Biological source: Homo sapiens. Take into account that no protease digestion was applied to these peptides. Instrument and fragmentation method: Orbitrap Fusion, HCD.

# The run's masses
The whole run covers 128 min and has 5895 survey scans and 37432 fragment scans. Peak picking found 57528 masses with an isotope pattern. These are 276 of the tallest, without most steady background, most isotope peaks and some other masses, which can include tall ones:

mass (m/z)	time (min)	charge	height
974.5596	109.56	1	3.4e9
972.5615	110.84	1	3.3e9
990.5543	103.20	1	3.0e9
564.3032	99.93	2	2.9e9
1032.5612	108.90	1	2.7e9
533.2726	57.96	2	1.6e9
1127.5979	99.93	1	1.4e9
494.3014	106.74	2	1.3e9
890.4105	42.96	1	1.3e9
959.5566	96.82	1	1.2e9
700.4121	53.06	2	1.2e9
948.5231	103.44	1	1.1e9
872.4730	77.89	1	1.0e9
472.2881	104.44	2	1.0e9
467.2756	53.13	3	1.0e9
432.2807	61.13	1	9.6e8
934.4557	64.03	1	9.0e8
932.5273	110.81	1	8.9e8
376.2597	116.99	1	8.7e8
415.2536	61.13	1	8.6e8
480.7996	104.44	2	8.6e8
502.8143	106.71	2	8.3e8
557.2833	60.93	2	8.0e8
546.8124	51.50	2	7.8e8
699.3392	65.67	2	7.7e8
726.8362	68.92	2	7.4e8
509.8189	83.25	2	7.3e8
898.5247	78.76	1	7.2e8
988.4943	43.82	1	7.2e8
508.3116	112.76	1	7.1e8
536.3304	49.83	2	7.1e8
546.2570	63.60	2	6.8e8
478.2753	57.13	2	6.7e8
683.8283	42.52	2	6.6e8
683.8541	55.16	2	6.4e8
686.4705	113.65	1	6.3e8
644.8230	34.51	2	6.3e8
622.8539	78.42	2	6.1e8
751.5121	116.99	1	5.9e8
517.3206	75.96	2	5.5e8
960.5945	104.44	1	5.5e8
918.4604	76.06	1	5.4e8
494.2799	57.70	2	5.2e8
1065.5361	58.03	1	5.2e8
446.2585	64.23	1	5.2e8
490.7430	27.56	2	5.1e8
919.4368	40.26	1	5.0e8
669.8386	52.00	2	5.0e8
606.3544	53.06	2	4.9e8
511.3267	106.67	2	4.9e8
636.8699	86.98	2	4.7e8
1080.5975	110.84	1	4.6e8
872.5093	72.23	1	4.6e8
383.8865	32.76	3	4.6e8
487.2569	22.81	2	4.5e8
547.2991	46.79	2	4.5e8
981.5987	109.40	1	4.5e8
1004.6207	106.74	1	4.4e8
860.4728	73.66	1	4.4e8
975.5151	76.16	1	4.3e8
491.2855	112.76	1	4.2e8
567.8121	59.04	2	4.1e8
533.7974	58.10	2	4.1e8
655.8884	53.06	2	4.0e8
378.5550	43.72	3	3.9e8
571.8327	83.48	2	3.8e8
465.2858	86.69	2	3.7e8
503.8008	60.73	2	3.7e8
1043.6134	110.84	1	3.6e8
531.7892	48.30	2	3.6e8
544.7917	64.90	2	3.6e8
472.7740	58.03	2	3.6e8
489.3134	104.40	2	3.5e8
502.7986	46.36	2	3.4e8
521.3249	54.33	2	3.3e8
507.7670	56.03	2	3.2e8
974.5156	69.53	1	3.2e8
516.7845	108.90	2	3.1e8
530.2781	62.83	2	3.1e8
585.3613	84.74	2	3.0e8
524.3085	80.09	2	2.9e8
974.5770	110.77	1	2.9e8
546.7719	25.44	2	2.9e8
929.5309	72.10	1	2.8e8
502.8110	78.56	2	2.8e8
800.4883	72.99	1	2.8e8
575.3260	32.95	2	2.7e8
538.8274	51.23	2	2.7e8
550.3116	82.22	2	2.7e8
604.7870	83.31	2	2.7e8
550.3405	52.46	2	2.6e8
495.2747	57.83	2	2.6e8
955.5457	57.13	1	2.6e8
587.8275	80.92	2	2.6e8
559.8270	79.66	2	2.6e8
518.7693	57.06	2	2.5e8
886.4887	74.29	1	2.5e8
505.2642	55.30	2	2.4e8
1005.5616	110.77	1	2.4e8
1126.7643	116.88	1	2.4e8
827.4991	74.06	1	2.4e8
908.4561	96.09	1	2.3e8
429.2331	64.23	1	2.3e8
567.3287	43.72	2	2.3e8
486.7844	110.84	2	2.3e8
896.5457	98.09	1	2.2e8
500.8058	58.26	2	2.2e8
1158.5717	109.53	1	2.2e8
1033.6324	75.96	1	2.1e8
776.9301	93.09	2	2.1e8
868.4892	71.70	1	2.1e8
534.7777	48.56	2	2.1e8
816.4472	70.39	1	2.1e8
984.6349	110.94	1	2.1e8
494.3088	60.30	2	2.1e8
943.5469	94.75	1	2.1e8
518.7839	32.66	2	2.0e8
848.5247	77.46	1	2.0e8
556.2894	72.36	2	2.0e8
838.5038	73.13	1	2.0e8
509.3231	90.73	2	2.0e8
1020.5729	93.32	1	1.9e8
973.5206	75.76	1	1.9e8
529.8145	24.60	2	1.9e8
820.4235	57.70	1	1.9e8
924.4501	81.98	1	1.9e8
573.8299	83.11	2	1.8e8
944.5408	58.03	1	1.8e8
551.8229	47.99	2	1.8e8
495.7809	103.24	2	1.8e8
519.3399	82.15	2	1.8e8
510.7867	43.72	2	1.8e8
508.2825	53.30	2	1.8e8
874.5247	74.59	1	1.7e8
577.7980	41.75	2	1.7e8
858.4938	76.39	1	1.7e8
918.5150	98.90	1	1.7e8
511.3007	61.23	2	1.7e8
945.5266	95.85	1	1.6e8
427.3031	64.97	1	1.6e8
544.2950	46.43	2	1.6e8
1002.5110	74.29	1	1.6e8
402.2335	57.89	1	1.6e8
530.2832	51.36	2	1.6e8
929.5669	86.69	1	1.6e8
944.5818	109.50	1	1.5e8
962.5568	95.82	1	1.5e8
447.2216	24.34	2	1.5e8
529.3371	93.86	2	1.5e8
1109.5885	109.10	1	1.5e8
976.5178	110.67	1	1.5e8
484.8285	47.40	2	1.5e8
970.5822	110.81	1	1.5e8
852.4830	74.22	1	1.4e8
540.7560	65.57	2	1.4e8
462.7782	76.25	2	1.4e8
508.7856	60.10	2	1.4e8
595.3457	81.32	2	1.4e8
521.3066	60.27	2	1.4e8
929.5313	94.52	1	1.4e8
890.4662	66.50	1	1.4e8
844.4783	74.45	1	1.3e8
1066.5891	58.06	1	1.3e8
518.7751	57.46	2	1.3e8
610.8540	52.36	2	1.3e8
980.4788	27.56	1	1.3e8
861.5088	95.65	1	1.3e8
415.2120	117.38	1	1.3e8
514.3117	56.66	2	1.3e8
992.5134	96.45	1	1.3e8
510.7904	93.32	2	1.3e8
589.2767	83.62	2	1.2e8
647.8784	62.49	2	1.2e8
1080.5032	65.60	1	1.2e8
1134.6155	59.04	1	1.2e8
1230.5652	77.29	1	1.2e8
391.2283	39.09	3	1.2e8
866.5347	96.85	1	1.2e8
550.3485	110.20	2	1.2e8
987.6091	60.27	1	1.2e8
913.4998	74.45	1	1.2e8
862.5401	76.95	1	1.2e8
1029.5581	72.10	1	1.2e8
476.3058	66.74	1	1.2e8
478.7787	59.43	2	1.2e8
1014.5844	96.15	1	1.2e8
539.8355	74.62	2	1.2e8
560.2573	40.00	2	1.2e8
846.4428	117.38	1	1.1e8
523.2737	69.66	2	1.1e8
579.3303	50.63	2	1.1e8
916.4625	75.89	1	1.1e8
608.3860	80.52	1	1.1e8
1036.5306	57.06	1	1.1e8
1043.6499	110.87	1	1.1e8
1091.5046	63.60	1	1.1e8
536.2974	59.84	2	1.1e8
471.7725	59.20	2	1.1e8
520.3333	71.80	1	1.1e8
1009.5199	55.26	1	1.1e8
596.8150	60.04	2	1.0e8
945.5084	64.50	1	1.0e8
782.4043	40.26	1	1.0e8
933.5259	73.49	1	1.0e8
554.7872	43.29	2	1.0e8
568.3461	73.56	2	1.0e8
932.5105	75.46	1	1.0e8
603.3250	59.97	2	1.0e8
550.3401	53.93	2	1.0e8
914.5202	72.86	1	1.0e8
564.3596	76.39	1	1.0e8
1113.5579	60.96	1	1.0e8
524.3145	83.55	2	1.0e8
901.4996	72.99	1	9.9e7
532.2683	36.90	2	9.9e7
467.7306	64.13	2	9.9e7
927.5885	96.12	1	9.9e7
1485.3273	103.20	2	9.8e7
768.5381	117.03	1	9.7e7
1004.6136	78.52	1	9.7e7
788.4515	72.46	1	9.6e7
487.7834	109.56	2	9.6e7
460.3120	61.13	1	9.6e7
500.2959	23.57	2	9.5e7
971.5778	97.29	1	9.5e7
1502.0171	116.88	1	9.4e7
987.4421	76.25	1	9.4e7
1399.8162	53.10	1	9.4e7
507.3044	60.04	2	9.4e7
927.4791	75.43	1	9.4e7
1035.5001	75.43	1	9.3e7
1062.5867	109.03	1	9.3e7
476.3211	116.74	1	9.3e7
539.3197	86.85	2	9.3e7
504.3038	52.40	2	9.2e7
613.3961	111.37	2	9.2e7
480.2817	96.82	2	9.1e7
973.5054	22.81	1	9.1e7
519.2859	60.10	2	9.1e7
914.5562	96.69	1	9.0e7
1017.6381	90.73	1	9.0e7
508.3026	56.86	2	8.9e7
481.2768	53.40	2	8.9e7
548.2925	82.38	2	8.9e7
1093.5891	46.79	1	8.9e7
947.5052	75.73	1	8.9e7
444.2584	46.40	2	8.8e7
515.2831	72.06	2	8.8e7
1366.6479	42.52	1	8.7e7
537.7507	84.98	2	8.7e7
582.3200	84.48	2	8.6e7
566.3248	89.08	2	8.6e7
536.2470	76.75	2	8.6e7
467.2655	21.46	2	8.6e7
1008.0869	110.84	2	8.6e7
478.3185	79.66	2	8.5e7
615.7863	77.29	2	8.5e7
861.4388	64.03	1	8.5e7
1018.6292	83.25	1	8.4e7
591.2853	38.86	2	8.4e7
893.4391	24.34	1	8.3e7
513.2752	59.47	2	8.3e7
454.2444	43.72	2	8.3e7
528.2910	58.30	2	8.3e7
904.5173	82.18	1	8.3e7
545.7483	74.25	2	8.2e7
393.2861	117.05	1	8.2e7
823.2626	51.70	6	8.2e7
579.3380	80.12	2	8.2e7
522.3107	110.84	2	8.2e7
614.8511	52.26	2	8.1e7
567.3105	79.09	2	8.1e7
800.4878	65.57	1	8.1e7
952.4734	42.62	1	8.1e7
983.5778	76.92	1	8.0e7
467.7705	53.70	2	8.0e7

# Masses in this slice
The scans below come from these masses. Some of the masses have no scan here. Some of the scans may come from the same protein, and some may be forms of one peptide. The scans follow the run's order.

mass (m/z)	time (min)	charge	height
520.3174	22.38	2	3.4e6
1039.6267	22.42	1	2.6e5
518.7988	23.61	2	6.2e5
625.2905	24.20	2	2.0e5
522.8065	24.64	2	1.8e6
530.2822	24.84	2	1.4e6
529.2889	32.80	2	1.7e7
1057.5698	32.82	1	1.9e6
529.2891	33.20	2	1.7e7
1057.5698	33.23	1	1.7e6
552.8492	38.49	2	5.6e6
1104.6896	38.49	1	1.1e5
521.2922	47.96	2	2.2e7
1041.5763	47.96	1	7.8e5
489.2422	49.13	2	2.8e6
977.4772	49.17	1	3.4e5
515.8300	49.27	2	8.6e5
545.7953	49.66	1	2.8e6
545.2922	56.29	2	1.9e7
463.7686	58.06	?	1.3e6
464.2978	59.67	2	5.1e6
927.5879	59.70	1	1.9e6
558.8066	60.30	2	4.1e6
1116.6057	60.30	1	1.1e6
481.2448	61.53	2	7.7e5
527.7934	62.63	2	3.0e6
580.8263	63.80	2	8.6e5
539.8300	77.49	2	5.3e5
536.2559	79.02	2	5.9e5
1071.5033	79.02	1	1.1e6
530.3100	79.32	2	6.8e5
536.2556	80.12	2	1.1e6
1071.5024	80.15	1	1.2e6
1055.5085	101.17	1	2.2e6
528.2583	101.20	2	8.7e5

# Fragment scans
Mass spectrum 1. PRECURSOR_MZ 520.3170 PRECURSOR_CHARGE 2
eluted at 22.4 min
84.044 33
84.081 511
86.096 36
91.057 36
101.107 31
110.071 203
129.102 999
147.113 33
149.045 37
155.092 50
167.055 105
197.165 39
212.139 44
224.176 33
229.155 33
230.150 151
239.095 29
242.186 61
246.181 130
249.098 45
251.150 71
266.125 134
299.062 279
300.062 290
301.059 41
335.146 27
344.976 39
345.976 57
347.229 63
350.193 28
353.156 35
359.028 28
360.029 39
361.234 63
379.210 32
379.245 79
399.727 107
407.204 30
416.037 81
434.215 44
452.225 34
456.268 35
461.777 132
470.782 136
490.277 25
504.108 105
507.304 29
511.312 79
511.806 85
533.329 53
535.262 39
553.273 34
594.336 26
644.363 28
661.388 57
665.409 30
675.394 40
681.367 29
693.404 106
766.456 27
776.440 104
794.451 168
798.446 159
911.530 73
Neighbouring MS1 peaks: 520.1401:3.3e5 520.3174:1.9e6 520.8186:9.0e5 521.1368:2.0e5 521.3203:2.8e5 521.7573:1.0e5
Marked peaks: 246.181 = y2 +KV; 347.229 = y3 +T; 533.329 = y5 +SV; 661.388 = y6 +Q; 798.446 = y7 +H; 399.727 = y7++; 911.530 = y8 +L; 456.268 = y8++; 242.186 = b2 +KL; 379.245 = b3 +H; 507.304 = b4 +Q; 594.336 = b5 +S; 693.404 = b6 +V; 794.451 = b7 +T; 461.777 = b8++ +K; 229.155 = y2-NH3; 644.363 = y6-NH3; 224.176 = b2-H2O; 361.234 = b3-H2O; 490.277 = b4-NH3; 675.394 = b6-H2O; 776.440 = b7-H2O; 101.107 = a1; 665.409 = a6; 766.456 = a7; 511.312 = precursor-H2O++; 511.806 = precursor-NH3++; 335.146 = HQS-H2O internal; 353.156 = HQS internal; 379.210 = LHQ internal; 452.225 = HQSV internal; 84.044 = Imm-Q-NH3; 84.081 = Imm-K-NH3; 86.096 = Imm-L/I; 110.071 = Imm-H
Proposed peptide: KLHQSVTKV [0.99]

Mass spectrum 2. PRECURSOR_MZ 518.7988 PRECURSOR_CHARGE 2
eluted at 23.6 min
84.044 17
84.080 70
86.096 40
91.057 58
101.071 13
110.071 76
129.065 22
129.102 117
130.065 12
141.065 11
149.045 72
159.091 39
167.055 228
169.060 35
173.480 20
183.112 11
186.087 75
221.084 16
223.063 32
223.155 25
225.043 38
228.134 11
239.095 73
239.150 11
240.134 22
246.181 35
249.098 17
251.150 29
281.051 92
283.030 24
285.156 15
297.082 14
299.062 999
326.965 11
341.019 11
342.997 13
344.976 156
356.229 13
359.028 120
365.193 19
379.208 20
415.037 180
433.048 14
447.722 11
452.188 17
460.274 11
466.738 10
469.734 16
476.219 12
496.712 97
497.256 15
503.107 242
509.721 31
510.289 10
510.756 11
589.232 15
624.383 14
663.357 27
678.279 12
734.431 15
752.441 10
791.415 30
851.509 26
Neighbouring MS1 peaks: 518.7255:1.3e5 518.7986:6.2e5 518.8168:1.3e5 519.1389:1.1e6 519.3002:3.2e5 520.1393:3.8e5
Marked peaks: 246.181 = y2 +KV; 624.383 = y5 +HLQ; 752.441 = y6 +Q; 851.509 = y7 +V; 186.087 = b2 +GQ; 285.156 = b3 +V; 663.357 = b6 +QHL; 791.415 = b7 +Q; 356.229 = y3-H2O; 169.060 = b2-NH3; 510.289 = precursor-NH3++; 84.044 = Imm-Q-NH3; 84.080 = Imm-K-NH3; 86.096 = Imm-L/I; 101.071 = Imm-Q; 110.071 = Imm-H
Proposed peptide: GQVQHLQKV [0.90]

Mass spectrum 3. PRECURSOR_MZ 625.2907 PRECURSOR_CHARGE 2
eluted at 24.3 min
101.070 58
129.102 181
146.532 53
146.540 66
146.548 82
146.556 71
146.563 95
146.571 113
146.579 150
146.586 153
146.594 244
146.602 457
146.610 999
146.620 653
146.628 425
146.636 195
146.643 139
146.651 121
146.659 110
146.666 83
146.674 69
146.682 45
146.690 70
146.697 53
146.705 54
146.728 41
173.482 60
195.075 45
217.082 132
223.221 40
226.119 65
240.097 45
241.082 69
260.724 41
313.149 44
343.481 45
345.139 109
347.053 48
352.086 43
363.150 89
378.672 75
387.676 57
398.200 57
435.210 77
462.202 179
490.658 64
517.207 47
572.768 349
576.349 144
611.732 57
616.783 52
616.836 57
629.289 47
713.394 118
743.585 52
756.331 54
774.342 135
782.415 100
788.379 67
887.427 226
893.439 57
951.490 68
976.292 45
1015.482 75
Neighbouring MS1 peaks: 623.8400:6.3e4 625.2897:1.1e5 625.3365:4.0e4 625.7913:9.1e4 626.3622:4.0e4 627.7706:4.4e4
Marked peaks: 363.150 = y3 +QES; 788.379 = y7; 462.202 = b4; 774.342 = b7 +PQS; 387.676 = b7++; 887.427 = b8 +I; 1015.482 = b9 +Q; 572.768 = b10++ +E; 217.082 = y2-H2O; 345.139 = y3-H2O; 398.200 = b4-CH4SO; 756.331 = b7-H2O; 378.672 = b7-H2O++; 435.210 = b8-H2O++; 951.490 = b9-CH4SO; 313.149 = PQS internal; 101.070 = Imm-Q
Proposed peptide: KM[+15.9949]ADPQSIQES [0.99]

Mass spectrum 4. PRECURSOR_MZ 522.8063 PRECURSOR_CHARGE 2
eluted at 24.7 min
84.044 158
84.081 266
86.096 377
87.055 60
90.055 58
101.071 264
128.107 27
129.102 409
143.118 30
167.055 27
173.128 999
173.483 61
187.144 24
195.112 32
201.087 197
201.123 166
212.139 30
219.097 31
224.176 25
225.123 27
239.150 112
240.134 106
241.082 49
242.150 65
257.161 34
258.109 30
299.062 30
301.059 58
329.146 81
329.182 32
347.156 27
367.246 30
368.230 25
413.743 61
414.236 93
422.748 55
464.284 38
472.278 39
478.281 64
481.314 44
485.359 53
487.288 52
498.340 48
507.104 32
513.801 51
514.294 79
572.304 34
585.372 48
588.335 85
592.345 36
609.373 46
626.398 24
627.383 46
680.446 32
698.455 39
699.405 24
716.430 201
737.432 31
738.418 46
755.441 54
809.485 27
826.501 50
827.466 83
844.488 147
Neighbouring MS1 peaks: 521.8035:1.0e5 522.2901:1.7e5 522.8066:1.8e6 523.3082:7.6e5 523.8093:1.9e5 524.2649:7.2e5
Marked peaks: 90.055 = y1 +A; 219.097 = y2 +E; 347.156 = y3 +Q; 588.335 = y5 +KI; 716.430 = y6 +K; 844.488 = y7 +Q; 422.748 = y7++; 201.123 = b2 +SL; 329.182 = b3 +Q; 585.372 = b5 +KK; 698.455 = b6 +I; 478.281 = b8++ +QE; 201.087 = y2-H2O; 329.146 = y3-H2O; 699.405 = y6-NH3; 827.466 = y7-NH3; 413.743 = y7-H2O++; 414.236 = y7-NH3++; 680.446 = b6-H2O; 809.485 = b7-NH3; 173.128 = a2; 513.801 = precursor-H2O++; 514.294 = precursor-NH3++; 242.150 = LQ internal; 257.161 = QK internal; 258.109 = QE internal; 498.340 = LQKK internal; 84.044 = Imm-E-H2O; 84.081 = Imm-K-NH3; 86.096 = Imm-L/I; 101.071 = Imm-Q
Proposed peptide: SLQKKIQEA [0.99]

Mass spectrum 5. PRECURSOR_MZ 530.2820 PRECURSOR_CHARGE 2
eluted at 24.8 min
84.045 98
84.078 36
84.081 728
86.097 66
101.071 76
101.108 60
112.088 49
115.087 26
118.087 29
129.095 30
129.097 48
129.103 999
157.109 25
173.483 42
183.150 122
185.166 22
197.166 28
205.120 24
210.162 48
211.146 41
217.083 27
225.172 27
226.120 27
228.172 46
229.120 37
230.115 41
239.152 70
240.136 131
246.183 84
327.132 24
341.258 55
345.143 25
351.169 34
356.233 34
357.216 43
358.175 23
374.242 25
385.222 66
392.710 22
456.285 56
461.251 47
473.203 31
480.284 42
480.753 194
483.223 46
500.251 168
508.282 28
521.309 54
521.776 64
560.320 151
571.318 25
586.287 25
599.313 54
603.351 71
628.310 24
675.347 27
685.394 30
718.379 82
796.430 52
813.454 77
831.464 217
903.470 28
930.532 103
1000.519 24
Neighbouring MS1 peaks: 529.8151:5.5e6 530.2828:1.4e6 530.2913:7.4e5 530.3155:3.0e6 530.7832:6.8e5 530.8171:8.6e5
Marked peaks: 118.087 = y1 +V; 205.120 = y2 +S; 560.320 = y5 +QRA; 675.347 = y6 +D; 385.222 = b3 +RLD; 500.251 = b4 +D; 628.310 = b5 +Q; 392.710 = b6++ +R; 483.223 = b4-NH3; 521.776 = precursor-NH3++; 84.045 = Imm-Q-NH3; 86.097 = Imm-L/I; 101.071 = Imm-Q; 112.088 = Imm-R-NH3
Proposed peptide: RLDDQRASV [0.90]
Further peaks fit a co-eluting peptide: KVIDTQQKV, 2+, precursor 529.81. Ions: 228.172 = b2; 246.183 = y2; 341.258 = b3; 374.242 = y3; 456.285 = b4; 603.351 = y5; 685.394 = b6; 718.379 = y6; 813.454 = b7; 831.464 = y7; 930.532 = y8

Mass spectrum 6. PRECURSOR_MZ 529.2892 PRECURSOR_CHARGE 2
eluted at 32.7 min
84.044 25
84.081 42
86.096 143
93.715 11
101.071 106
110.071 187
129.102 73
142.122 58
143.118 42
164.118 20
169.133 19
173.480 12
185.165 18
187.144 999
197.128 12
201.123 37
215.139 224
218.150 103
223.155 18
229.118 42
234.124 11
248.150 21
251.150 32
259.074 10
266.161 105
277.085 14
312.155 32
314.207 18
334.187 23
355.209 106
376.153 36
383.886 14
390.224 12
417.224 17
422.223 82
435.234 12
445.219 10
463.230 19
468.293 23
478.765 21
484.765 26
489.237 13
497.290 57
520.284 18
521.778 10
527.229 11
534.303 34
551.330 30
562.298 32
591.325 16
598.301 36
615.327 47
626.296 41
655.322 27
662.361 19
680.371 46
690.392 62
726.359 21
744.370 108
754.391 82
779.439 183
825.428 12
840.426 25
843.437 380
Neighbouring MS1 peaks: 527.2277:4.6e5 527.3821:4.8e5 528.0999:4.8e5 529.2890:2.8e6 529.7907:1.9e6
Marked peaks: 218.150 = y2 +KA; 355.209 = y3 +H; 468.293 = y4 +L; 615.327 = y5 +M[+15.9949]; 744.370 = y6 +E; 843.437 = y7 +V; 422.223 = y7++; 478.765 = y8++ +I; 215.139 = b2 +TI; 314.207 = b3 +V; 840.426 = b7; 484.765 = b8++ +K; 201.123 = y2-NH3; 551.330 = y5-CH4SO; 598.301 = y5-NH3; 680.371 = y6-CH4SO; 726.359 = y6-H2O; 779.439 = y7-CH4SO; 825.428 = y7-H2O; 390.224 = y7-CH4SO++; 197.128 = b2-H2O; 187.144 = a2; 497.290 = precursor-CH4SO++; 520.284 = precursor-H2O++; 223.155 = LH-CO internal; 229.118 = VE internal; 251.150 = LH internal; 259.074 = EM[+15.9949]-H2O internal; 266.161 = HK internal; 277.085 = EM[+15.9949] internal; 376.153 = VEM[+15.9949] internal; 489.237 = IVEM[+15.9949] internal; 527.229 = EM[+15.9949]LH internal; 84.044 = Imm-E-H2O; 84.081 = Imm-K-NH3; 86.096 = Imm-L/I; 110.071 = Imm-H
Proposed peptide: TIVEM[+15.9949]LHKA [0.99]

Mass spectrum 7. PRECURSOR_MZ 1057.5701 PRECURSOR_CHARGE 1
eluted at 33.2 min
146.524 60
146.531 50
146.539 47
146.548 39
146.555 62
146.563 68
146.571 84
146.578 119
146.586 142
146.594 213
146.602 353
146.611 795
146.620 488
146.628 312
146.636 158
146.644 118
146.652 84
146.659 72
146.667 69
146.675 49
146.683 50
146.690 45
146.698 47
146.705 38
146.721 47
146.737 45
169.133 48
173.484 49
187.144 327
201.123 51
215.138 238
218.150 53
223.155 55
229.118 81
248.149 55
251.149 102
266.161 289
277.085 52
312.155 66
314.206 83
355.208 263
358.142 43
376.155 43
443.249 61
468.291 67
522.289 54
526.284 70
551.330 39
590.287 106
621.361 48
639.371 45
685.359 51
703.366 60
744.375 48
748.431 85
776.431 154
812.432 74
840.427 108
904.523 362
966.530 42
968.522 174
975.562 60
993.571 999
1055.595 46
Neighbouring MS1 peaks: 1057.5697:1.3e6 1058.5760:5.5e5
Same neutral mass as scan 6, in a different charge state. Shared peaks include scan 6's b2, b3, b7, y2, y3, y4 and y6.
Marked peaks: 218.150 = y2 +KA; 355.208 = y3 +H; 468.291 = y4 +L; 744.375 = y6 +EM[+15.9949]; 215.138 = b2 +TI; 314.206 = b3 +V; 443.249 = b4 +E; 590.287 = b5 +M[+15.9949]; 703.366 = b6 +L; 840.427 = b7 +H; 968.522 = b8 +K; 551.330 = y5-CH4SO; 526.284 = b5-CH4SO; 639.371 = b6-CH4SO; 685.359 = b6-H2O; 776.431 = b7-CH4SO; 904.523 = b8-CH4SO; 187.144 = a2; 812.432 = a7; 993.571 = precursor-CH4SO
Proposed peptide: TIVEM[+15.9949]LHKA [0.99]

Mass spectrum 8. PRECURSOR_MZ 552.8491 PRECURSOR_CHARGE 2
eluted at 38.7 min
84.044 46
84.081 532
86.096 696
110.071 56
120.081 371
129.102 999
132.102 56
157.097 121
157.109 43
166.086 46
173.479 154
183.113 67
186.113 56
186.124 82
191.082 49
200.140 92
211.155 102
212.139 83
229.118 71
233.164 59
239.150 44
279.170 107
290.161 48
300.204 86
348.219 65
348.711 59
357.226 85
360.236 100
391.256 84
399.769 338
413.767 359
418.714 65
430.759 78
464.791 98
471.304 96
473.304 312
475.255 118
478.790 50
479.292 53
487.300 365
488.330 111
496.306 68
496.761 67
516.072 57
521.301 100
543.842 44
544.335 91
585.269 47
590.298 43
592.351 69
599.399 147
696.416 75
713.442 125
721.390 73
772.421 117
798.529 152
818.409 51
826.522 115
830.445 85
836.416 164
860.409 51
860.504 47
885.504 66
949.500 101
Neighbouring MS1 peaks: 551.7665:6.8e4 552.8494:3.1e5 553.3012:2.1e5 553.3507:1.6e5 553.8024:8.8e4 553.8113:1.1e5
Marked peaks: 132.102 = y1 +L; 279.170 = y2 +F; 471.304 = b4; 599.399 = b5 +K; 300.204 = b5++; 713.442 = b6 +N; 357.226 = b6++; 826.522 = b7 +I; 413.767 = b7++; 487.300 = b8++ +F; 239.150 = b2-NH3; 696.416 = b6-NH3; 348.219 = b6-H2O++; 348.711 = b6-NH3++; 478.790 = b8-NH3++; 798.529 = a7; 543.842 = precursor-H2O++; 544.335 = precursor-NH3++; 84.081 = Imm-K-NH3; 86.096 = Imm-L/I; 120.081 = Imm-F; 479.292 = b8-NH3++ 13C
Proposed peptide: RVSKKNIFL [0.95]

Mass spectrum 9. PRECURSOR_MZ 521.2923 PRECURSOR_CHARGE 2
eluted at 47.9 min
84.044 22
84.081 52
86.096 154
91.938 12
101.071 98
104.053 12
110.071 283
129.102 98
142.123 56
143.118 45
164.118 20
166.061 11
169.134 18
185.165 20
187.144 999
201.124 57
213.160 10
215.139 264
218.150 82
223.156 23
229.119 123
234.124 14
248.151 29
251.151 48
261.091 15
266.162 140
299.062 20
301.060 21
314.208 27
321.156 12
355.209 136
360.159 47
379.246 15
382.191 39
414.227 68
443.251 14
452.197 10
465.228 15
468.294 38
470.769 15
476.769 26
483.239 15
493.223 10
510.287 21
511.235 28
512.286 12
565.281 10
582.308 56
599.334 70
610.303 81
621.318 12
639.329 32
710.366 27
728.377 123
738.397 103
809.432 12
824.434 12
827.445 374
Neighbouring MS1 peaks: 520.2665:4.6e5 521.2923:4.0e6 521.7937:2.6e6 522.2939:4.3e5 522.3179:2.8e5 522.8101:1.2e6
Compared with scan 7, the neutral mass is about 15.99 Da lighter. The peaks in common include scan 7's b2, b3, b4, y2, y3 and y4. Moved by the same mass: scan 7's b7 to 824.434, y6 to 728.377.
Marked peaks: 218.150 = y2 +KA; 355.209 = y3 +H; 468.294 = y4 +L; 599.334 = y5 +M; 728.377 = y6 +E; 827.445 = y7 +V; 414.227 = y7++; 470.769 = y8++ +I; 215.139 = b2 +TI; 314.208 = b3 +V; 443.251 = b4 +E; 824.434 = b7 +MLH; 476.769 = b8++ +K; 201.124 = y2-NH3; 582.308 = y5-NH3; 710.366 = y6-H2O; 809.432 = y7-H2O; 187.144 = a2; 512.286 = precursor-H2O++; 185.165 = IV-CO internal; 213.160 = IV internal; 223.156 = LH-CO internal; 229.119 = VE internal; 251.151 = LH internal; 261.091 = EM internal; 266.162 = HK internal; 360.159 = VEM internal; 379.246 = LHK internal; 382.191 = MLH internal; 510.287 = MLHK internal; 511.235 = EMLH internal; 84.044 = Imm-E-H2O; 84.081 = Imm-K-NH3; 86.096 = Imm-L/I; 104.053 = Imm-M; 110.071 = Imm-H
Proposed peptide: TIVEMLHKA [0.99]

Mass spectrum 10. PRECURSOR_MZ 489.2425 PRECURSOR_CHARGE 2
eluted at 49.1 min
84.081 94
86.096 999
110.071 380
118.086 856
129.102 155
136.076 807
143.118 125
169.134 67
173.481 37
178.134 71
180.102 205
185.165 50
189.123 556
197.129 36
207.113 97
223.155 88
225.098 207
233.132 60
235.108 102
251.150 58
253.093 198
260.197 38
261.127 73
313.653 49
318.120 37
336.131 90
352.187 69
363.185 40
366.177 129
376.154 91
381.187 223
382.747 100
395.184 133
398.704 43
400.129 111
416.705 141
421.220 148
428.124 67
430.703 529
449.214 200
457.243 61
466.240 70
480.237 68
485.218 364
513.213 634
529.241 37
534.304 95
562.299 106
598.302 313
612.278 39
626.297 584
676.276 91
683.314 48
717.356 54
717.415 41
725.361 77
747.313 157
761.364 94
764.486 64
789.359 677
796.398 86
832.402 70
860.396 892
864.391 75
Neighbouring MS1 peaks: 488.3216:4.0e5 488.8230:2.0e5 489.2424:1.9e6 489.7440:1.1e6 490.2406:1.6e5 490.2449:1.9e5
Marked peaks: 118.086 = y1 +V; 189.123 = y2 +A; 352.187 = y3 +Y; 717.356 = y6 +DHI; 864.391 = y7 +M[+15.9949]; 261.127 = b2 +LM[+15.9949]; 376.154 = b3 +D; 513.213 = b4 +H; 626.297 = b5 +I; 313.653 = b5++; 789.359 = b6 +Y; 395.184 = b6++; 860.396 = b7 +A; 430.703 = b7++; 197.129 = b2-CH4SO; 449.214 = b4-CH4SO; 562.299 = b5-CH4SO; 725.361 = b6-CH4SO; 796.398 = b7-CH4SO; 233.132 = a2; 485.218 = a4; 598.302 = a5; 761.364 = a6; 832.402 = a7; 457.243 = precursor-CH4SO++; 480.237 = precursor-H2O++; 207.113 = YA-CO internal; 223.155 = HI-CO internal; 225.098 = DH-CO internal; 235.108 = YA internal; 251.150 = HI internal; 253.093 = DH internal; 366.177 = DHI internal; 400.129 = M[+15.9949]DH internal; 529.241 = DHIY internal; 86.096 = Imm-L/I; 110.071 = Imm-H; 136.076 = Imm-Y
Proposed peptide: LM[+15.9949]DHIYAV [0.99]

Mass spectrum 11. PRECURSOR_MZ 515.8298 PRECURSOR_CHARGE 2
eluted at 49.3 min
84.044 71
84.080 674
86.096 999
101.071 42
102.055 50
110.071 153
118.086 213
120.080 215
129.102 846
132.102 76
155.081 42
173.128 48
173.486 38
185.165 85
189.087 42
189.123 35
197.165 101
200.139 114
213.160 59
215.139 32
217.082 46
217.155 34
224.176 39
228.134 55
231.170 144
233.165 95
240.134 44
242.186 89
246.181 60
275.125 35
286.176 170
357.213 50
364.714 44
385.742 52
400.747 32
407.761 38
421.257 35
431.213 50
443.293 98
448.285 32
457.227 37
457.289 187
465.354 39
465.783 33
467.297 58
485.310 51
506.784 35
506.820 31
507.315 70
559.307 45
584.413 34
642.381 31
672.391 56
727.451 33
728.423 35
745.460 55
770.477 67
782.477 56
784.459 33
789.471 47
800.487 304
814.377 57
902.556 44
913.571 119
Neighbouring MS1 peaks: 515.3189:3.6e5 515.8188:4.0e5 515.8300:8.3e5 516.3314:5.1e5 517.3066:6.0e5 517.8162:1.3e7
Marked peaks: 118.086 = y1 +V; 231.170 = y2 +L; 789.471 = y7; 902.556 = y8 +I; 242.186 = b2 +KI; 584.413 = b5 +KIT; 800.487 = b7 +SE; 400.747 = b7++; 913.571 = b8 +L; 457.289 = b8++; 213.160 = y2-H2O; 224.176 = b2-H2O; 465.354 = b4-H2O; 782.477 = b7-H2O; 448.285 = b8-H2O++; 506.820 = precursor-H2O++; 507.315 = precursor-NH3++; 431.213 = ITSE internal; 84.044 = Imm-E-H2O; 84.080 = Imm-K-NH3; 86.096 = Imm-L/I; 102.055 = Imm-E
Proposed peptide: KIKITSELV [0.99]

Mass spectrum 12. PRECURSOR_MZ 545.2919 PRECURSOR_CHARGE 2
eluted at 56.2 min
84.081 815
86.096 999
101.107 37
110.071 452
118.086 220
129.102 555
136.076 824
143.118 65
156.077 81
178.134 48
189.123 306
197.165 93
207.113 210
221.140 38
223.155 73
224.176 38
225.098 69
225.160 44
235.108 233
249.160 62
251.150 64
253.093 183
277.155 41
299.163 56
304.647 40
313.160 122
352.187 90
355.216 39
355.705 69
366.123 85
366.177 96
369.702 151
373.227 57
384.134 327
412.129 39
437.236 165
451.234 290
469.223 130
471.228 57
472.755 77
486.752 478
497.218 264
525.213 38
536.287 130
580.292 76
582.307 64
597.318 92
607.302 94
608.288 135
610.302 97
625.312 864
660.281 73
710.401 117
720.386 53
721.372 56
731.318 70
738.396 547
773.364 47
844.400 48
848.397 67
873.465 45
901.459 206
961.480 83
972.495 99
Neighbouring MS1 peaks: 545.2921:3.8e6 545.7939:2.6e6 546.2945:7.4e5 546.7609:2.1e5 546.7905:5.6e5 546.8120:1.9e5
Against scan 10, this peptide measures about 112.10 Da heavier. Shared peaks include scan 10's y1, y2 and y3. Moved by the same mass, divided by the ion's charge: that scan's b2 to 373.227 (b3 here), b4 to 625.312 (b5 here), b5 to 738.396 (b6 here), b5++ to 369.702 (b6++ here), b6 to 901.459 (b7 here).
Marked peaks: 118.086 = y1 +V; 189.123 = y2 +A; 352.187 = y3 +Y; 848.397 = y7; 961.480 = y8 +L; 373.227 = b3 +KLM; 625.312 = b5 +DH; 313.160 = b5++; 738.396 = b6 +I; 369.702 = b6++; 901.459 = b7 +Y; 451.234 = b7++; 972.495 = b8 +A; 486.752 = b8++; 224.176 = b2-H2O; 225.160 = b2-NH3; 355.216 = b3-H2O; 471.228 = b4-NH3; 607.302 = b5-H2O; 608.288 = b5-NH3; 304.647 = b5-NH3++; 720.386 = b6-H2O; 721.372 = b6-NH3; 101.107 = a1; 597.318 = a5; 710.401 = a6; 873.465 = a7; 536.287 = precursor-H2O++; 207.113 = YA-CO internal; 223.155 = HI-CO internal; 225.098 = DH-CO internal; 235.108 = YA internal; 249.160 = IY-CO internal; 251.150 = HI internal; 253.093 = DH internal; 277.155 = IY internal; 366.177 = DHI internal; 384.134 = MDH internal; 497.218 = LMDH internal; 84.081 = Imm-K-NH3; 86.096 = Imm-L/I; 110.071 = Imm-H; 136.076 = Imm-Y
Proposed peptide: KLMDHIYAV [0.99]

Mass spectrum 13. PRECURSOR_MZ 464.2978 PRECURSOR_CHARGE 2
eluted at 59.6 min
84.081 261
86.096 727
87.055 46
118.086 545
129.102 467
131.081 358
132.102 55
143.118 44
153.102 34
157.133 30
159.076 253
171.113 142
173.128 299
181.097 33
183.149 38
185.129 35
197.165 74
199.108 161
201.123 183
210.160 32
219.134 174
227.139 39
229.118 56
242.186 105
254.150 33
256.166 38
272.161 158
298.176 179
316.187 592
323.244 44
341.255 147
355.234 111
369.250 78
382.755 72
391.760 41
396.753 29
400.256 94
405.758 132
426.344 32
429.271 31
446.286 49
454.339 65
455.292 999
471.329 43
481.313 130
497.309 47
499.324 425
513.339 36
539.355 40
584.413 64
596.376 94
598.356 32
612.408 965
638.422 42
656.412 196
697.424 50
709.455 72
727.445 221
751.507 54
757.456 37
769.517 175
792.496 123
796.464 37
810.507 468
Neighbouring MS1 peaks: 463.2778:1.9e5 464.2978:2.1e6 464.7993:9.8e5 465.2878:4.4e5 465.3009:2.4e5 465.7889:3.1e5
Marked peaks: 118.086 = y1 +V; 219.134 = y2 +T; 316.187 = y3 +P; 429.271 = y4 +I; 769.517 = y7 +IKV; 159.076 = b2 +SA; 272.161 = b3 +I; 400.256 = b4 +K; 499.324 = b5 +V; 612.408 = b6 +I; 709.455 = b7 +P; 355.234 = b7++; 810.507 = b8 +T; 405.758 = b8++; 201.123 = y2-H2O; 298.176 = y3-H2O; 638.422 = y6-H2O; 751.507 = y7-H2O; 254.150 = b3-H2O; 481.313 = b5-H2O; 792.496 = b8-H2O; 396.753 = b8-H2O++; 131.081 = a2; 471.329 = a5; 584.413 = a6; 455.292 = precursor-H2O++; 157.133 = AI-CO internal; 171.113 = PT-CO internal; 181.097 = PT-H2O internal; 185.129 = AI internal; 199.108 = PT internal; 242.186 = IK internal; 341.255 = IKV internal; 454.339 = IKVI internal; 84.081 = Imm-K-NH3; 86.096 = Imm-L/I
Proposed peptide: SAIKVIPTV [0.99]

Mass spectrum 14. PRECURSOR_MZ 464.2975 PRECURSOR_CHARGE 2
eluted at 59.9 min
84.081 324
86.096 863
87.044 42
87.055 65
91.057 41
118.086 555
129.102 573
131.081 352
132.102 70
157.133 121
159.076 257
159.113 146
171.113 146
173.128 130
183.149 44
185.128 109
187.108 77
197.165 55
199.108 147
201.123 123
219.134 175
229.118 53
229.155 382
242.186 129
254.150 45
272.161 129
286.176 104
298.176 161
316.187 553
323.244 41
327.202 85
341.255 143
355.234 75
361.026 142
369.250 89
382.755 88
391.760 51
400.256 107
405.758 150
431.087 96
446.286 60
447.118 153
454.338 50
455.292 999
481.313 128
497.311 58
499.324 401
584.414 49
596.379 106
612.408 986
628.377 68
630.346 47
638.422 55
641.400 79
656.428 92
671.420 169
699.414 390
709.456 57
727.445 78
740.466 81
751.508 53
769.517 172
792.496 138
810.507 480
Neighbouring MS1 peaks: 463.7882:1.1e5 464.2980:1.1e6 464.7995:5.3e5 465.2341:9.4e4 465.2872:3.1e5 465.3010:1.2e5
The same precursor as scan 13 and at about the same time. Shared peaks include that scan's b7, b7++, b8, b8++, y1, y2, y3 and y7.
Marked peaks: 118.086 = y1 +V; 219.134 = y2 +T; 316.187 = y3 +P; 656.428 = y6 +KVI; 769.517 = y7 +I; 159.076 = b2 +SA; 272.161 = b3 +I; 400.256 = b4 +K; 499.324 = b5 +V; 612.408 = b6 +I; 709.456 = b7 +P; 355.234 = b7++; 810.507 = b8 +T; 405.758 = b8++; 201.123 = y2-H2O; 298.176 = y3-H2O; 638.422 = y6-H2O; 751.508 = y7-H2O; 254.150 = b3-H2O; 481.313 = b5-H2O; 792.496 = b8-H2O; 131.081 = a2; 584.414 = a6; 455.292 = precursor-H2O++; 157.133 = AI-CO internal; 171.113 = PT-CO internal; 185.128 = AI internal; 199.108 = PT internal; 242.186 = IK internal; 341.255 = IKV internal; 454.338 = IKVI internal; 84.081 = Imm-K-NH3; 86.096 = Imm-L/I
Proposed peptide: SAIKVIPTV [0.99]

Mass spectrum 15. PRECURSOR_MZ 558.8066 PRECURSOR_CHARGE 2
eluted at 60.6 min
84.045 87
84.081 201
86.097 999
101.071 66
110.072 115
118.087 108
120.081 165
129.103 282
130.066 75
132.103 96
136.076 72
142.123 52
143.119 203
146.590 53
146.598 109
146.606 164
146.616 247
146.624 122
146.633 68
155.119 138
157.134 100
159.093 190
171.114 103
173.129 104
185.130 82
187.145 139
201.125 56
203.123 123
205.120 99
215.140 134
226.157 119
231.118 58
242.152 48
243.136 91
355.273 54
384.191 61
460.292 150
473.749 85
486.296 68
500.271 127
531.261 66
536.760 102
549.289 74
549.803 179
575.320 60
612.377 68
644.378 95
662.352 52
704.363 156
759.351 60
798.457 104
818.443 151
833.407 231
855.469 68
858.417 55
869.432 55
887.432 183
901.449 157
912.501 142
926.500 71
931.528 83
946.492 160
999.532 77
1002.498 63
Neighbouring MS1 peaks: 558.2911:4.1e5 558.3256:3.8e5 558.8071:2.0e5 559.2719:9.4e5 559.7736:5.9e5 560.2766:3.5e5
Marked peaks: 118.087 = y1 +V; 205.120 = y2 +S; 355.273 = b3 +KLI; 612.377 = b5 +QE; 798.457 = b6 +W; 912.501 = b7 +N; 999.532 = b8 +S; 500.271 = b8++; 549.803 = precursor-H2O++; 84.045 = Imm-E-H2O; 84.081 = Imm-K-NH3; 86.097 = Imm-L/I; 101.071 = Imm-Q; 159.093 = Imm-W
Proposed peptide: KLIQEWNSV [0.99]

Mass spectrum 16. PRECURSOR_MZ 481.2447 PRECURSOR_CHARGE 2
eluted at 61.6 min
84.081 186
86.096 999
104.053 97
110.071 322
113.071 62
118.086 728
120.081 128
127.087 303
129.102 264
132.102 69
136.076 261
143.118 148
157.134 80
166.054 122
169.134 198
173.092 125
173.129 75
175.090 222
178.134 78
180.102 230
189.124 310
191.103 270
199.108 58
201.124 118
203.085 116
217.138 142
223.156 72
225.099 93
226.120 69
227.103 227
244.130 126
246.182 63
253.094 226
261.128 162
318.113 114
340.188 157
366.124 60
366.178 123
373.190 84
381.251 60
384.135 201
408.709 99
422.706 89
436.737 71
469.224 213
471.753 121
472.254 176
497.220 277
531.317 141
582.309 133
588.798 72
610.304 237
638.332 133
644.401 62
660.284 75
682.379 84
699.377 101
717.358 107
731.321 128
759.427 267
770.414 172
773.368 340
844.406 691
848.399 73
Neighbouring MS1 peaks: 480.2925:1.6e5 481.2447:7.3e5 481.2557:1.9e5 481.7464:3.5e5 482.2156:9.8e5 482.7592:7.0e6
Against scan 10, this peptide measures about 16.00 Da lighter. Recurring here: scan 10's y1, y2 and y6. Shifted by that mass, divided by the ion's charge: scan 10's b4 to 497.220, b5 to 610.304, b6 to 773.368, b7 to 844.406, b7++ to 422.706.
Marked peaks: 118.086 = y1 +V; 189.124 = y2 +A; 717.358 = y6; 848.399 = y7 +M; 497.220 = b4; 610.304 = b5 +I; 773.368 = b6 +Y; 844.406 = b7 +A; 422.706 = b7++; 217.138 = a2; 469.224 = a4; 582.309 = a5; 225.099 = DH-CO internal; 253.094 = DH internal; 366.178 = DHI internal; 384.135 = MDH internal; 86.096 = Imm-L/I; 104.053 = Imm-M; 110.071 = Imm-H; 136.076 = Imm-Y
Proposed peptide: LMDHIYAV [0.98]

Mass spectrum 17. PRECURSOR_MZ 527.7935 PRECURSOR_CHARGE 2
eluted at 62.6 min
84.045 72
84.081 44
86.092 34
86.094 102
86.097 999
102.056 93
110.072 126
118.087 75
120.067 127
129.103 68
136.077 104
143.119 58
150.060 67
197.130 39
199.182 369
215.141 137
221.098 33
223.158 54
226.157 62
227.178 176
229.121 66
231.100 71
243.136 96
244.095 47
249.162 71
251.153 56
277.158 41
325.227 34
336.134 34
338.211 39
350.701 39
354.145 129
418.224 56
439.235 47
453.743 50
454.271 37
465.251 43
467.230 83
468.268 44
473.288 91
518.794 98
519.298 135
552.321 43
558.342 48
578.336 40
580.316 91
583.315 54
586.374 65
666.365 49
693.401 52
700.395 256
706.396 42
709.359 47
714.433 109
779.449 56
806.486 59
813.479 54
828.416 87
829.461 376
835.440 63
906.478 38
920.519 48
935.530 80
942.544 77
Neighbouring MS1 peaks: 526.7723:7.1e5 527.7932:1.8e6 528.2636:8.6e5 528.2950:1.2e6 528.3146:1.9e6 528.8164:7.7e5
Marked peaks: 120.067 = y1 +T; 828.416 = y7; 227.178 = b2 +IL; 580.316 = b5 +TDH; 693.401 = b6 +I; 806.486 = b7 +L; 935.530 = b8 +E; 468.268 = b8++; 102.056 = y1-H2O; 231.100 = y2-H2O; 709.359 = y6-H2O; 199.182 = a2; 552.321 = a5; 518.794 = precursor-H2O++; 197.130 = LT-H2O internal; 215.141 = LT internal; 243.136 = LE internal; 336.134 = TDH-H2O internal; 354.145 = TDH internal; 467.230 = LTDH internal; 84.045 = Imm-E-H2O; 86.097 = Imm-L/I; 110.072 = Imm-H
Proposed peptide: ILTDHILET [0.75]
Further peaks fit a co-eluting peptide: HLVDIQEAM, 2+, precursor 528.26. Ions: 150.060 = y1; 221.098 = y2; 251.153 = b2; 465.251 = b4; 578.336 = b5; 706.396 = b6; 835.440 = b7; 906.478 = b8

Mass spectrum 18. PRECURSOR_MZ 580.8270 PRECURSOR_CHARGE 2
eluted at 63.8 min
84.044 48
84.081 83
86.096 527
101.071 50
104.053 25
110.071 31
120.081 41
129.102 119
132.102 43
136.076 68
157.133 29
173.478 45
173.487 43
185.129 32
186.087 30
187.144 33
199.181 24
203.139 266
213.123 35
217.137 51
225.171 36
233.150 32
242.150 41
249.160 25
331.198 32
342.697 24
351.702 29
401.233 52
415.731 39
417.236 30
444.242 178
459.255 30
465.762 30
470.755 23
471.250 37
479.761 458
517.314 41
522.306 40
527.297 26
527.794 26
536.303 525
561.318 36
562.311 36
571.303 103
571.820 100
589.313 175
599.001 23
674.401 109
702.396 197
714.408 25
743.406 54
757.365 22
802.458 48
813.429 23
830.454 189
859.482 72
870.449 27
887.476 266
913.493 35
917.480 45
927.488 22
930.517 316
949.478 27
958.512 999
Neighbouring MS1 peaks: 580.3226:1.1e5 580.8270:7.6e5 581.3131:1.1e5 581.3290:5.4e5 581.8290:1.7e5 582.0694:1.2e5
Marked peaks: 203.139 = y2 +LA; 331.198 = y4 +GA; 459.255 = y5 +Q; 401.233 = b3 +RIM; 589.313 = b5 +ST; 702.396 = b6 +L; 351.702 = b6++; 830.454 = b7 +Q; 415.731 = b7++; 887.476 = b8 +G; 444.242 = b8++; 958.512 = b9 +A; 479.761 = b9++; 536.303 = b10++ +L; 185.129 = y2-H2O; 571.303 = b5-H2O; 342.697 = b6-H2O++; 813.429 = b7-NH3; 870.449 = b8-NH3; 470.755 = b9-H2O++; 471.250 = b9-NH3++; 527.297 = b10-H2O++; 527.794 = b10-NH3++; 561.318 = a5; 674.401 = a6; 802.458 = a7; 859.482 = a8; 930.517 = a9; 571.820 = precursor-H2O++; 186.087 = QG internal; 242.150 = LQ internal; 84.044 = Imm-Q-NH3; 86.096 = Imm-L/I; 101.071 = Imm-Q; 104.053 = Imm-M
Proposed peptide: RIMSTLQGALA [0.99]
Further peaks fit a co-eluting peptide: KLFGAPEPSTI, 2+, precursor 580.32. Ions: 132.102 = y1; 233.150 = y2; 417.236 = y4; 517.314 = b5; 743.406 = b7; 927.488 = b9

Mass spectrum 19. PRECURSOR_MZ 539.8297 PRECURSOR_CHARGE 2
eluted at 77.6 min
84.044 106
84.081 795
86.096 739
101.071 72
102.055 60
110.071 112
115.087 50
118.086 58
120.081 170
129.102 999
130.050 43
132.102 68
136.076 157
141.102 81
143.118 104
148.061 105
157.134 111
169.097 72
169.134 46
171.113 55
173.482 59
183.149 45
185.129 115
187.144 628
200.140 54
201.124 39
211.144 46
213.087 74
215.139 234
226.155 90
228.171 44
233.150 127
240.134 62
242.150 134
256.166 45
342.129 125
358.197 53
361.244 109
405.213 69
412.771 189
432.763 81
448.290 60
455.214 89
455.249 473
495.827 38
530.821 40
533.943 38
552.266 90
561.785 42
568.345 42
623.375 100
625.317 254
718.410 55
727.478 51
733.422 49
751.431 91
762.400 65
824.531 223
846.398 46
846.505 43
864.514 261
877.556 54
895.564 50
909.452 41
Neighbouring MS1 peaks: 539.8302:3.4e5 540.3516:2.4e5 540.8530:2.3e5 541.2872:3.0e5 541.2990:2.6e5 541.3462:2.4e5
Marked peaks: 132.102 = y1 +L; 233.150 = y2 +T; 361.244 = y3 +K; 623.375 = y5 +YV; 751.431 = y6 +Q; 864.514 = y7 +L; 432.763 = y7++; 215.139 = b2 +TI; 718.410 = b6; 846.505 = b7 +K; 733.422 = y6-H2O; 187.144 = a2; 530.821 = precursor-H2O++; 405.213 = LQY internal; 84.044 = Imm-Q-NH3; 84.081 = Imm-K-NH3; 86.096 = Imm-L/I; 101.071 = Imm-Q; 136.076 = Imm-Y
Proposed peptide: TILQYVKTL [0.99]

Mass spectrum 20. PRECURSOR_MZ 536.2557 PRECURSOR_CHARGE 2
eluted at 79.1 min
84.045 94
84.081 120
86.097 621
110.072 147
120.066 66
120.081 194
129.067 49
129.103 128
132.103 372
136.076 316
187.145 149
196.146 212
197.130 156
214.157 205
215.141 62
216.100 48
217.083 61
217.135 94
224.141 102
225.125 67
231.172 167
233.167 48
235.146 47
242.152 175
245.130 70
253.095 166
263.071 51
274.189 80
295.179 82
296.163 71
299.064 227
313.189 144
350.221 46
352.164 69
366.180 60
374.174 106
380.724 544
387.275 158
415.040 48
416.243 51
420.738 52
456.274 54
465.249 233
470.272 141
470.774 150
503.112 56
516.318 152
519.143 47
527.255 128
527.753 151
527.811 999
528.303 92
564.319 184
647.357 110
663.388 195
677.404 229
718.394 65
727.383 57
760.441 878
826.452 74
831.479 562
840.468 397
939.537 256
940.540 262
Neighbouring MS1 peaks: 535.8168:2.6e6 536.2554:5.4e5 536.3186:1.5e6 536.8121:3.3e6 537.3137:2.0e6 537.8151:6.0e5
Marked peaks: 120.066 = y1 +T; 215.141 = b2 +TL; 216.100 = y2-H2O; 217.083 = y2-NH3; 197.130 = b2-H2O; 187.145 = a2; 527.255 = precursor-H2O++; 86.097 = Imm-L/I; 120.081 = Imm-F; 527.753 = precursor-H2O++ 13C
Proposed peptide: TLM[+15.9949]DTLFNT [0.90]

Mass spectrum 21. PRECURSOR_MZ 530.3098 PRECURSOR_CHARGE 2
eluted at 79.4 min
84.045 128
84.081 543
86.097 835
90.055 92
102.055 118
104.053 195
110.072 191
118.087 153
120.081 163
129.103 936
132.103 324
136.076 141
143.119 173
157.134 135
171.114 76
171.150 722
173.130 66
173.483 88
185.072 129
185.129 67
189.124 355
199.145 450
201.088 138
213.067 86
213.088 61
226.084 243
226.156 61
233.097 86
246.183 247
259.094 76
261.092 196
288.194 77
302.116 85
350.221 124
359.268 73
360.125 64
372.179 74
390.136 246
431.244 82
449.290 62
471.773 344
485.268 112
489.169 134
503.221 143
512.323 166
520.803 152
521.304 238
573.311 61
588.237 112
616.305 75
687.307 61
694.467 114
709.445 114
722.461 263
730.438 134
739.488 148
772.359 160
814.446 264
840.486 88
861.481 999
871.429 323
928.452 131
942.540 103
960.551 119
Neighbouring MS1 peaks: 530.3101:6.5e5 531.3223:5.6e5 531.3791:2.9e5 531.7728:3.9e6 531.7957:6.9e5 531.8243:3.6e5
Marked peaks: 118.087 = y1 +V; 246.183 = y2 +K; 359.268 = y3 +L; 730.438 = y6 +EEL; 861.481 = y7 +M; 431.244 = y7++; 960.551 = y8 +V; 199.145 = b2 +VV; 814.446 = b7; 942.540 = b8 +K; 471.773 = b8++; 171.150 = a2; 521.304 = precursor-H2O++; 372.179 = EEL internal; 390.136 = MEE internal; 485.268 = EELL internal; 503.221 = MEEL internal; 84.045 = Imm-E-H2O; 84.081 = Imm-K-NH3; 86.097 = Imm-L/I; 102.055 = Imm-E; 104.053 = Imm-M
Proposed peptide: VVMEELLKV [0.99]

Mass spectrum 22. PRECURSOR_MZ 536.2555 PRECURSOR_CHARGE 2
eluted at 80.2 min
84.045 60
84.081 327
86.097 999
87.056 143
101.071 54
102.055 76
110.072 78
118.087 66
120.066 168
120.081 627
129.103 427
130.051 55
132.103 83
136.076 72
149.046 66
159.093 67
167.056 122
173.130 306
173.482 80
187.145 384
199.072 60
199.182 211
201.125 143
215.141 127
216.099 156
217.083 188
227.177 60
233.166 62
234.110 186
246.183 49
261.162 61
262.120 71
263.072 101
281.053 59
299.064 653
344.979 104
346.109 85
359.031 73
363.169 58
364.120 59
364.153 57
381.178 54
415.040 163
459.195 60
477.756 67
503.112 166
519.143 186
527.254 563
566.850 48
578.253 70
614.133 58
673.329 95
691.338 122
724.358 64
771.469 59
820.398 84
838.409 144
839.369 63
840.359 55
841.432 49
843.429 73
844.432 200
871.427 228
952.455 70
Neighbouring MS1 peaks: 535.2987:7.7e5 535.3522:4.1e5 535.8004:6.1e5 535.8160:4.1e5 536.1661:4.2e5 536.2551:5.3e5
Marked peaks: 120.066 = y1 +T; 234.110 = y2 +N; 381.178 = y3 +F; 215.141 = b2 +TL; 578.253 = b5 +M[+15.9949]DT; 691.338 = b6 +L; 838.409 = b7 +F; 952.455 = b8 +N; 102.055 = y1-H2O; 216.099 = y2-H2O; 217.083 = y2-NH3; 363.169 = y3-H2O; 364.153 = y3-NH3; 839.369 = y7-H2O; 459.195 = b4-H2O; 673.329 = b6-H2O; 820.398 = b7-H2O; 187.145 = a2; 527.254 = precursor-H2O++; 233.166 = LF-CO internal; 261.162 = LF internal; 262.120 = FN internal; 263.072 = M[+15.9949]D internal; 346.109 = M[+15.9949]DT-H2O internal; 364.120 = M[+15.9949]DT internal; 86.097 = Imm-L/I; 87.056 = Imm-N; 120.081 = Imm-F
Proposed peptide: TLM[+15.9949]DTLFNT [0.99]

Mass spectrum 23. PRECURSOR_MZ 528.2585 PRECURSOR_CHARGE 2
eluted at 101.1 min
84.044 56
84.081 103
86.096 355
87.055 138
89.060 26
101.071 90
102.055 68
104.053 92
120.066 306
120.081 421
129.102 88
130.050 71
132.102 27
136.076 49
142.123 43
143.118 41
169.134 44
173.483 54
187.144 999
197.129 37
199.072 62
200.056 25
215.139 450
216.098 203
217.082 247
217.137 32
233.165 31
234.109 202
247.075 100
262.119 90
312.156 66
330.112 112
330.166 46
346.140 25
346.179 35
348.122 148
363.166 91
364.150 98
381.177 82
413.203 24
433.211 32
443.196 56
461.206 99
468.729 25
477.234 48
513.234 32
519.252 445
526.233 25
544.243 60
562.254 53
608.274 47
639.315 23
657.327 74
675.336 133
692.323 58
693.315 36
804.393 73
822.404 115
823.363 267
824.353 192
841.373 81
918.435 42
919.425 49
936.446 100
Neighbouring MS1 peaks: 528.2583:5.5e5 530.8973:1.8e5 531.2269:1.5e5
Relative to scan 22, this peptide measures about 15.99 Da lighter. Shared peaks include that scan's b2, y1, y2 and y3. Shifted by that mass: that scan's b5 to 562.254, b6 to 675.336, b7 to 822.404, b8 to 936.446.
Marked peaks: 120.066 = y1 +T; 234.109 = y2 +N; 381.177 = y3 +F; 841.373 = y7; 215.139 = b2 +TL; 346.179 = b3 +M; 461.206 = b4 +D; 562.254 = b5 +T; 675.336 = b6 +L; 822.404 = b7 +F; 936.446 = b8 +N; 102.055 = y1-H2O; 216.098 = y2-H2O; 217.082 = y2-NH3; 363.166 = y3-H2O; 364.150 = y3-NH3; 477.234 = y4-NH3; 692.323 = y6-H2O; 693.315 = y6-NH3; 823.363 = y7-H2O; 824.353 = y7-NH3; 197.129 = b2-H2O; 443.196 = b4-H2O; 544.243 = b5-H2O; 657.327 = b6-H2O; 804.393 = b7-H2O; 918.435 = b8-H2O; 919.425 = b8-NH3; 187.144 = a2; 433.211 = a4; 519.252 = precursor-H2O++; 247.075 = MD internal; 262.119 = FN internal; 312.156 = DTL-H2O internal; 330.112 = MDT-H2O internal; 330.166 = DTL internal; 348.122 = MDT internal; 86.096 = Imm-L/I; 87.055 = Imm-N; 104.053 = Imm-M; 120.081 = Imm-F
Proposed peptide: TLMDTLFNT [0.99]

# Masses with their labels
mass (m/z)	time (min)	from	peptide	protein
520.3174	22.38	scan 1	KLHQSVTKV	COG5
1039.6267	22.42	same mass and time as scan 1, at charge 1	KLHQSVTKV	COG5
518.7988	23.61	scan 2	GQVQHLQKV	COG5
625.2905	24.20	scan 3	KM[+15.9949]ADPQSIQES	CYFIP1 (or a close relative)
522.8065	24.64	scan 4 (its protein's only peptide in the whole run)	SLQKKIQEA	CEP164 (rests on one peptide)
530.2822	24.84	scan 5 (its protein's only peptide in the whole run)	RLDDQRASV	GPSM1 (rests on one peptide)
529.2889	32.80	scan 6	TIVEM[+15.9949]LHKA	BUB1B
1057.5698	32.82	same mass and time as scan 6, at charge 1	TIVEM[+15.9949]LHKA	BUB1B
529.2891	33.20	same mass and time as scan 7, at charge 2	TIVEM[+15.9949]LHKA	BUB1B
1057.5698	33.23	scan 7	TIVEM[+15.9949]LHKA	BUB1B
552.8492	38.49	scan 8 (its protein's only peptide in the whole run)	RVSKKNIFL	ADAR (rests on one peptide)
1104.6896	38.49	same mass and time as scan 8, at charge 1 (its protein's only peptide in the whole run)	RVSKKNIFL	ADAR (rests on one peptide)
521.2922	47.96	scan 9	TIVEMLHKA	BUB1B
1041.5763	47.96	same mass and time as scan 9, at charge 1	TIVEMLHKA	BUB1B
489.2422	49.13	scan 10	LM[+15.9949]DHIYAV	COG5
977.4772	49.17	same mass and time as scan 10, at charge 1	LM[+15.9949]DHIYAV	COG5
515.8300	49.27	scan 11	KIKITSELV	SEPTIN6
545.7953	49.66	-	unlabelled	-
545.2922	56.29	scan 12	KLMDHIYAV	COG5
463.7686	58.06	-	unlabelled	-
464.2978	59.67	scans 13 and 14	SAIKVIPTV	IDO1
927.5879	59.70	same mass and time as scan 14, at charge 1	SAIKVIPTV	IDO1
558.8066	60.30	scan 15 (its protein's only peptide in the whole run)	KLIQEWNSV	GNE (rests on one peptide)
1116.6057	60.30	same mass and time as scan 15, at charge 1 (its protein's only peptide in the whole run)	KLIQEWNSV	GNE (rests on one peptide)
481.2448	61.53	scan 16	LMDHIYAV	COG5
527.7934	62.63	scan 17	ILTDHILET (uncertain)	CYFIP1 (or a close relative), if the peptide is right
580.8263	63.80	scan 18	RIMSTLQGALA	BUB1B
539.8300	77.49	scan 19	TILQYVKTL	CYFIP1 (or a close relative)
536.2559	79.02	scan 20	TLM[+15.9949]DTLFNT	SEPTIN6 (or a close relative)
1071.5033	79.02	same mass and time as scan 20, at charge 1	TLM[+15.9949]DTLFNT	SEPTIN6 (or a close relative)
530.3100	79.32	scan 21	VVMEELLKV	CYFIP1
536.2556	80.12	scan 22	TLM[+15.9949]DTLFNT	SEPTIN6 (or a close relative)
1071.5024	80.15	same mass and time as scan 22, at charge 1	TLM[+15.9949]DTLFNT	SEPTIN6 (or a close relative)
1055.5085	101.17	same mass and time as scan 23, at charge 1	TLMDTLFNT	SEPTIN6 (or a close relative)
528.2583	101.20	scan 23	TLMDTLFNT	SEPTIN6 (or a close relative)

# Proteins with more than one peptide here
- Scans 1, 2, 10, 12 and 16: 4 peptides of Conserved oligomeric Golgi complex subunit 5 (COG5, Q9UP83). These scans cover residues 336-344, 346-354 and 586-594 of its 860 residues.
- Scans 3, 19 and 21: 3 peptides of Cytoplasmic FMR1-interacting protein 1 (CYFIP1, Q7L576). These scans cover residues 197-207, 928-936 and 944-952 of its 1253 residues. 2 of the peptides could also come from a close relative. Scan 17 may belong here too.
- Scans 6, 7, 9 and 18: 2 peptides of Mitotic checkpoint serine/threonine-protein kinase BUB1 beta (BUB1B, O60566). These scans cover residues 36-46 and 868-876 of its 1050 residues.
- Scans 11, 20, 22 and 23: 2 peptides of Septin-6 (SEPTIN6, Q14141). These scans cover residues 57-65 and 198-206 of its 434 residues. 1 of the peptides could also come from a close relative.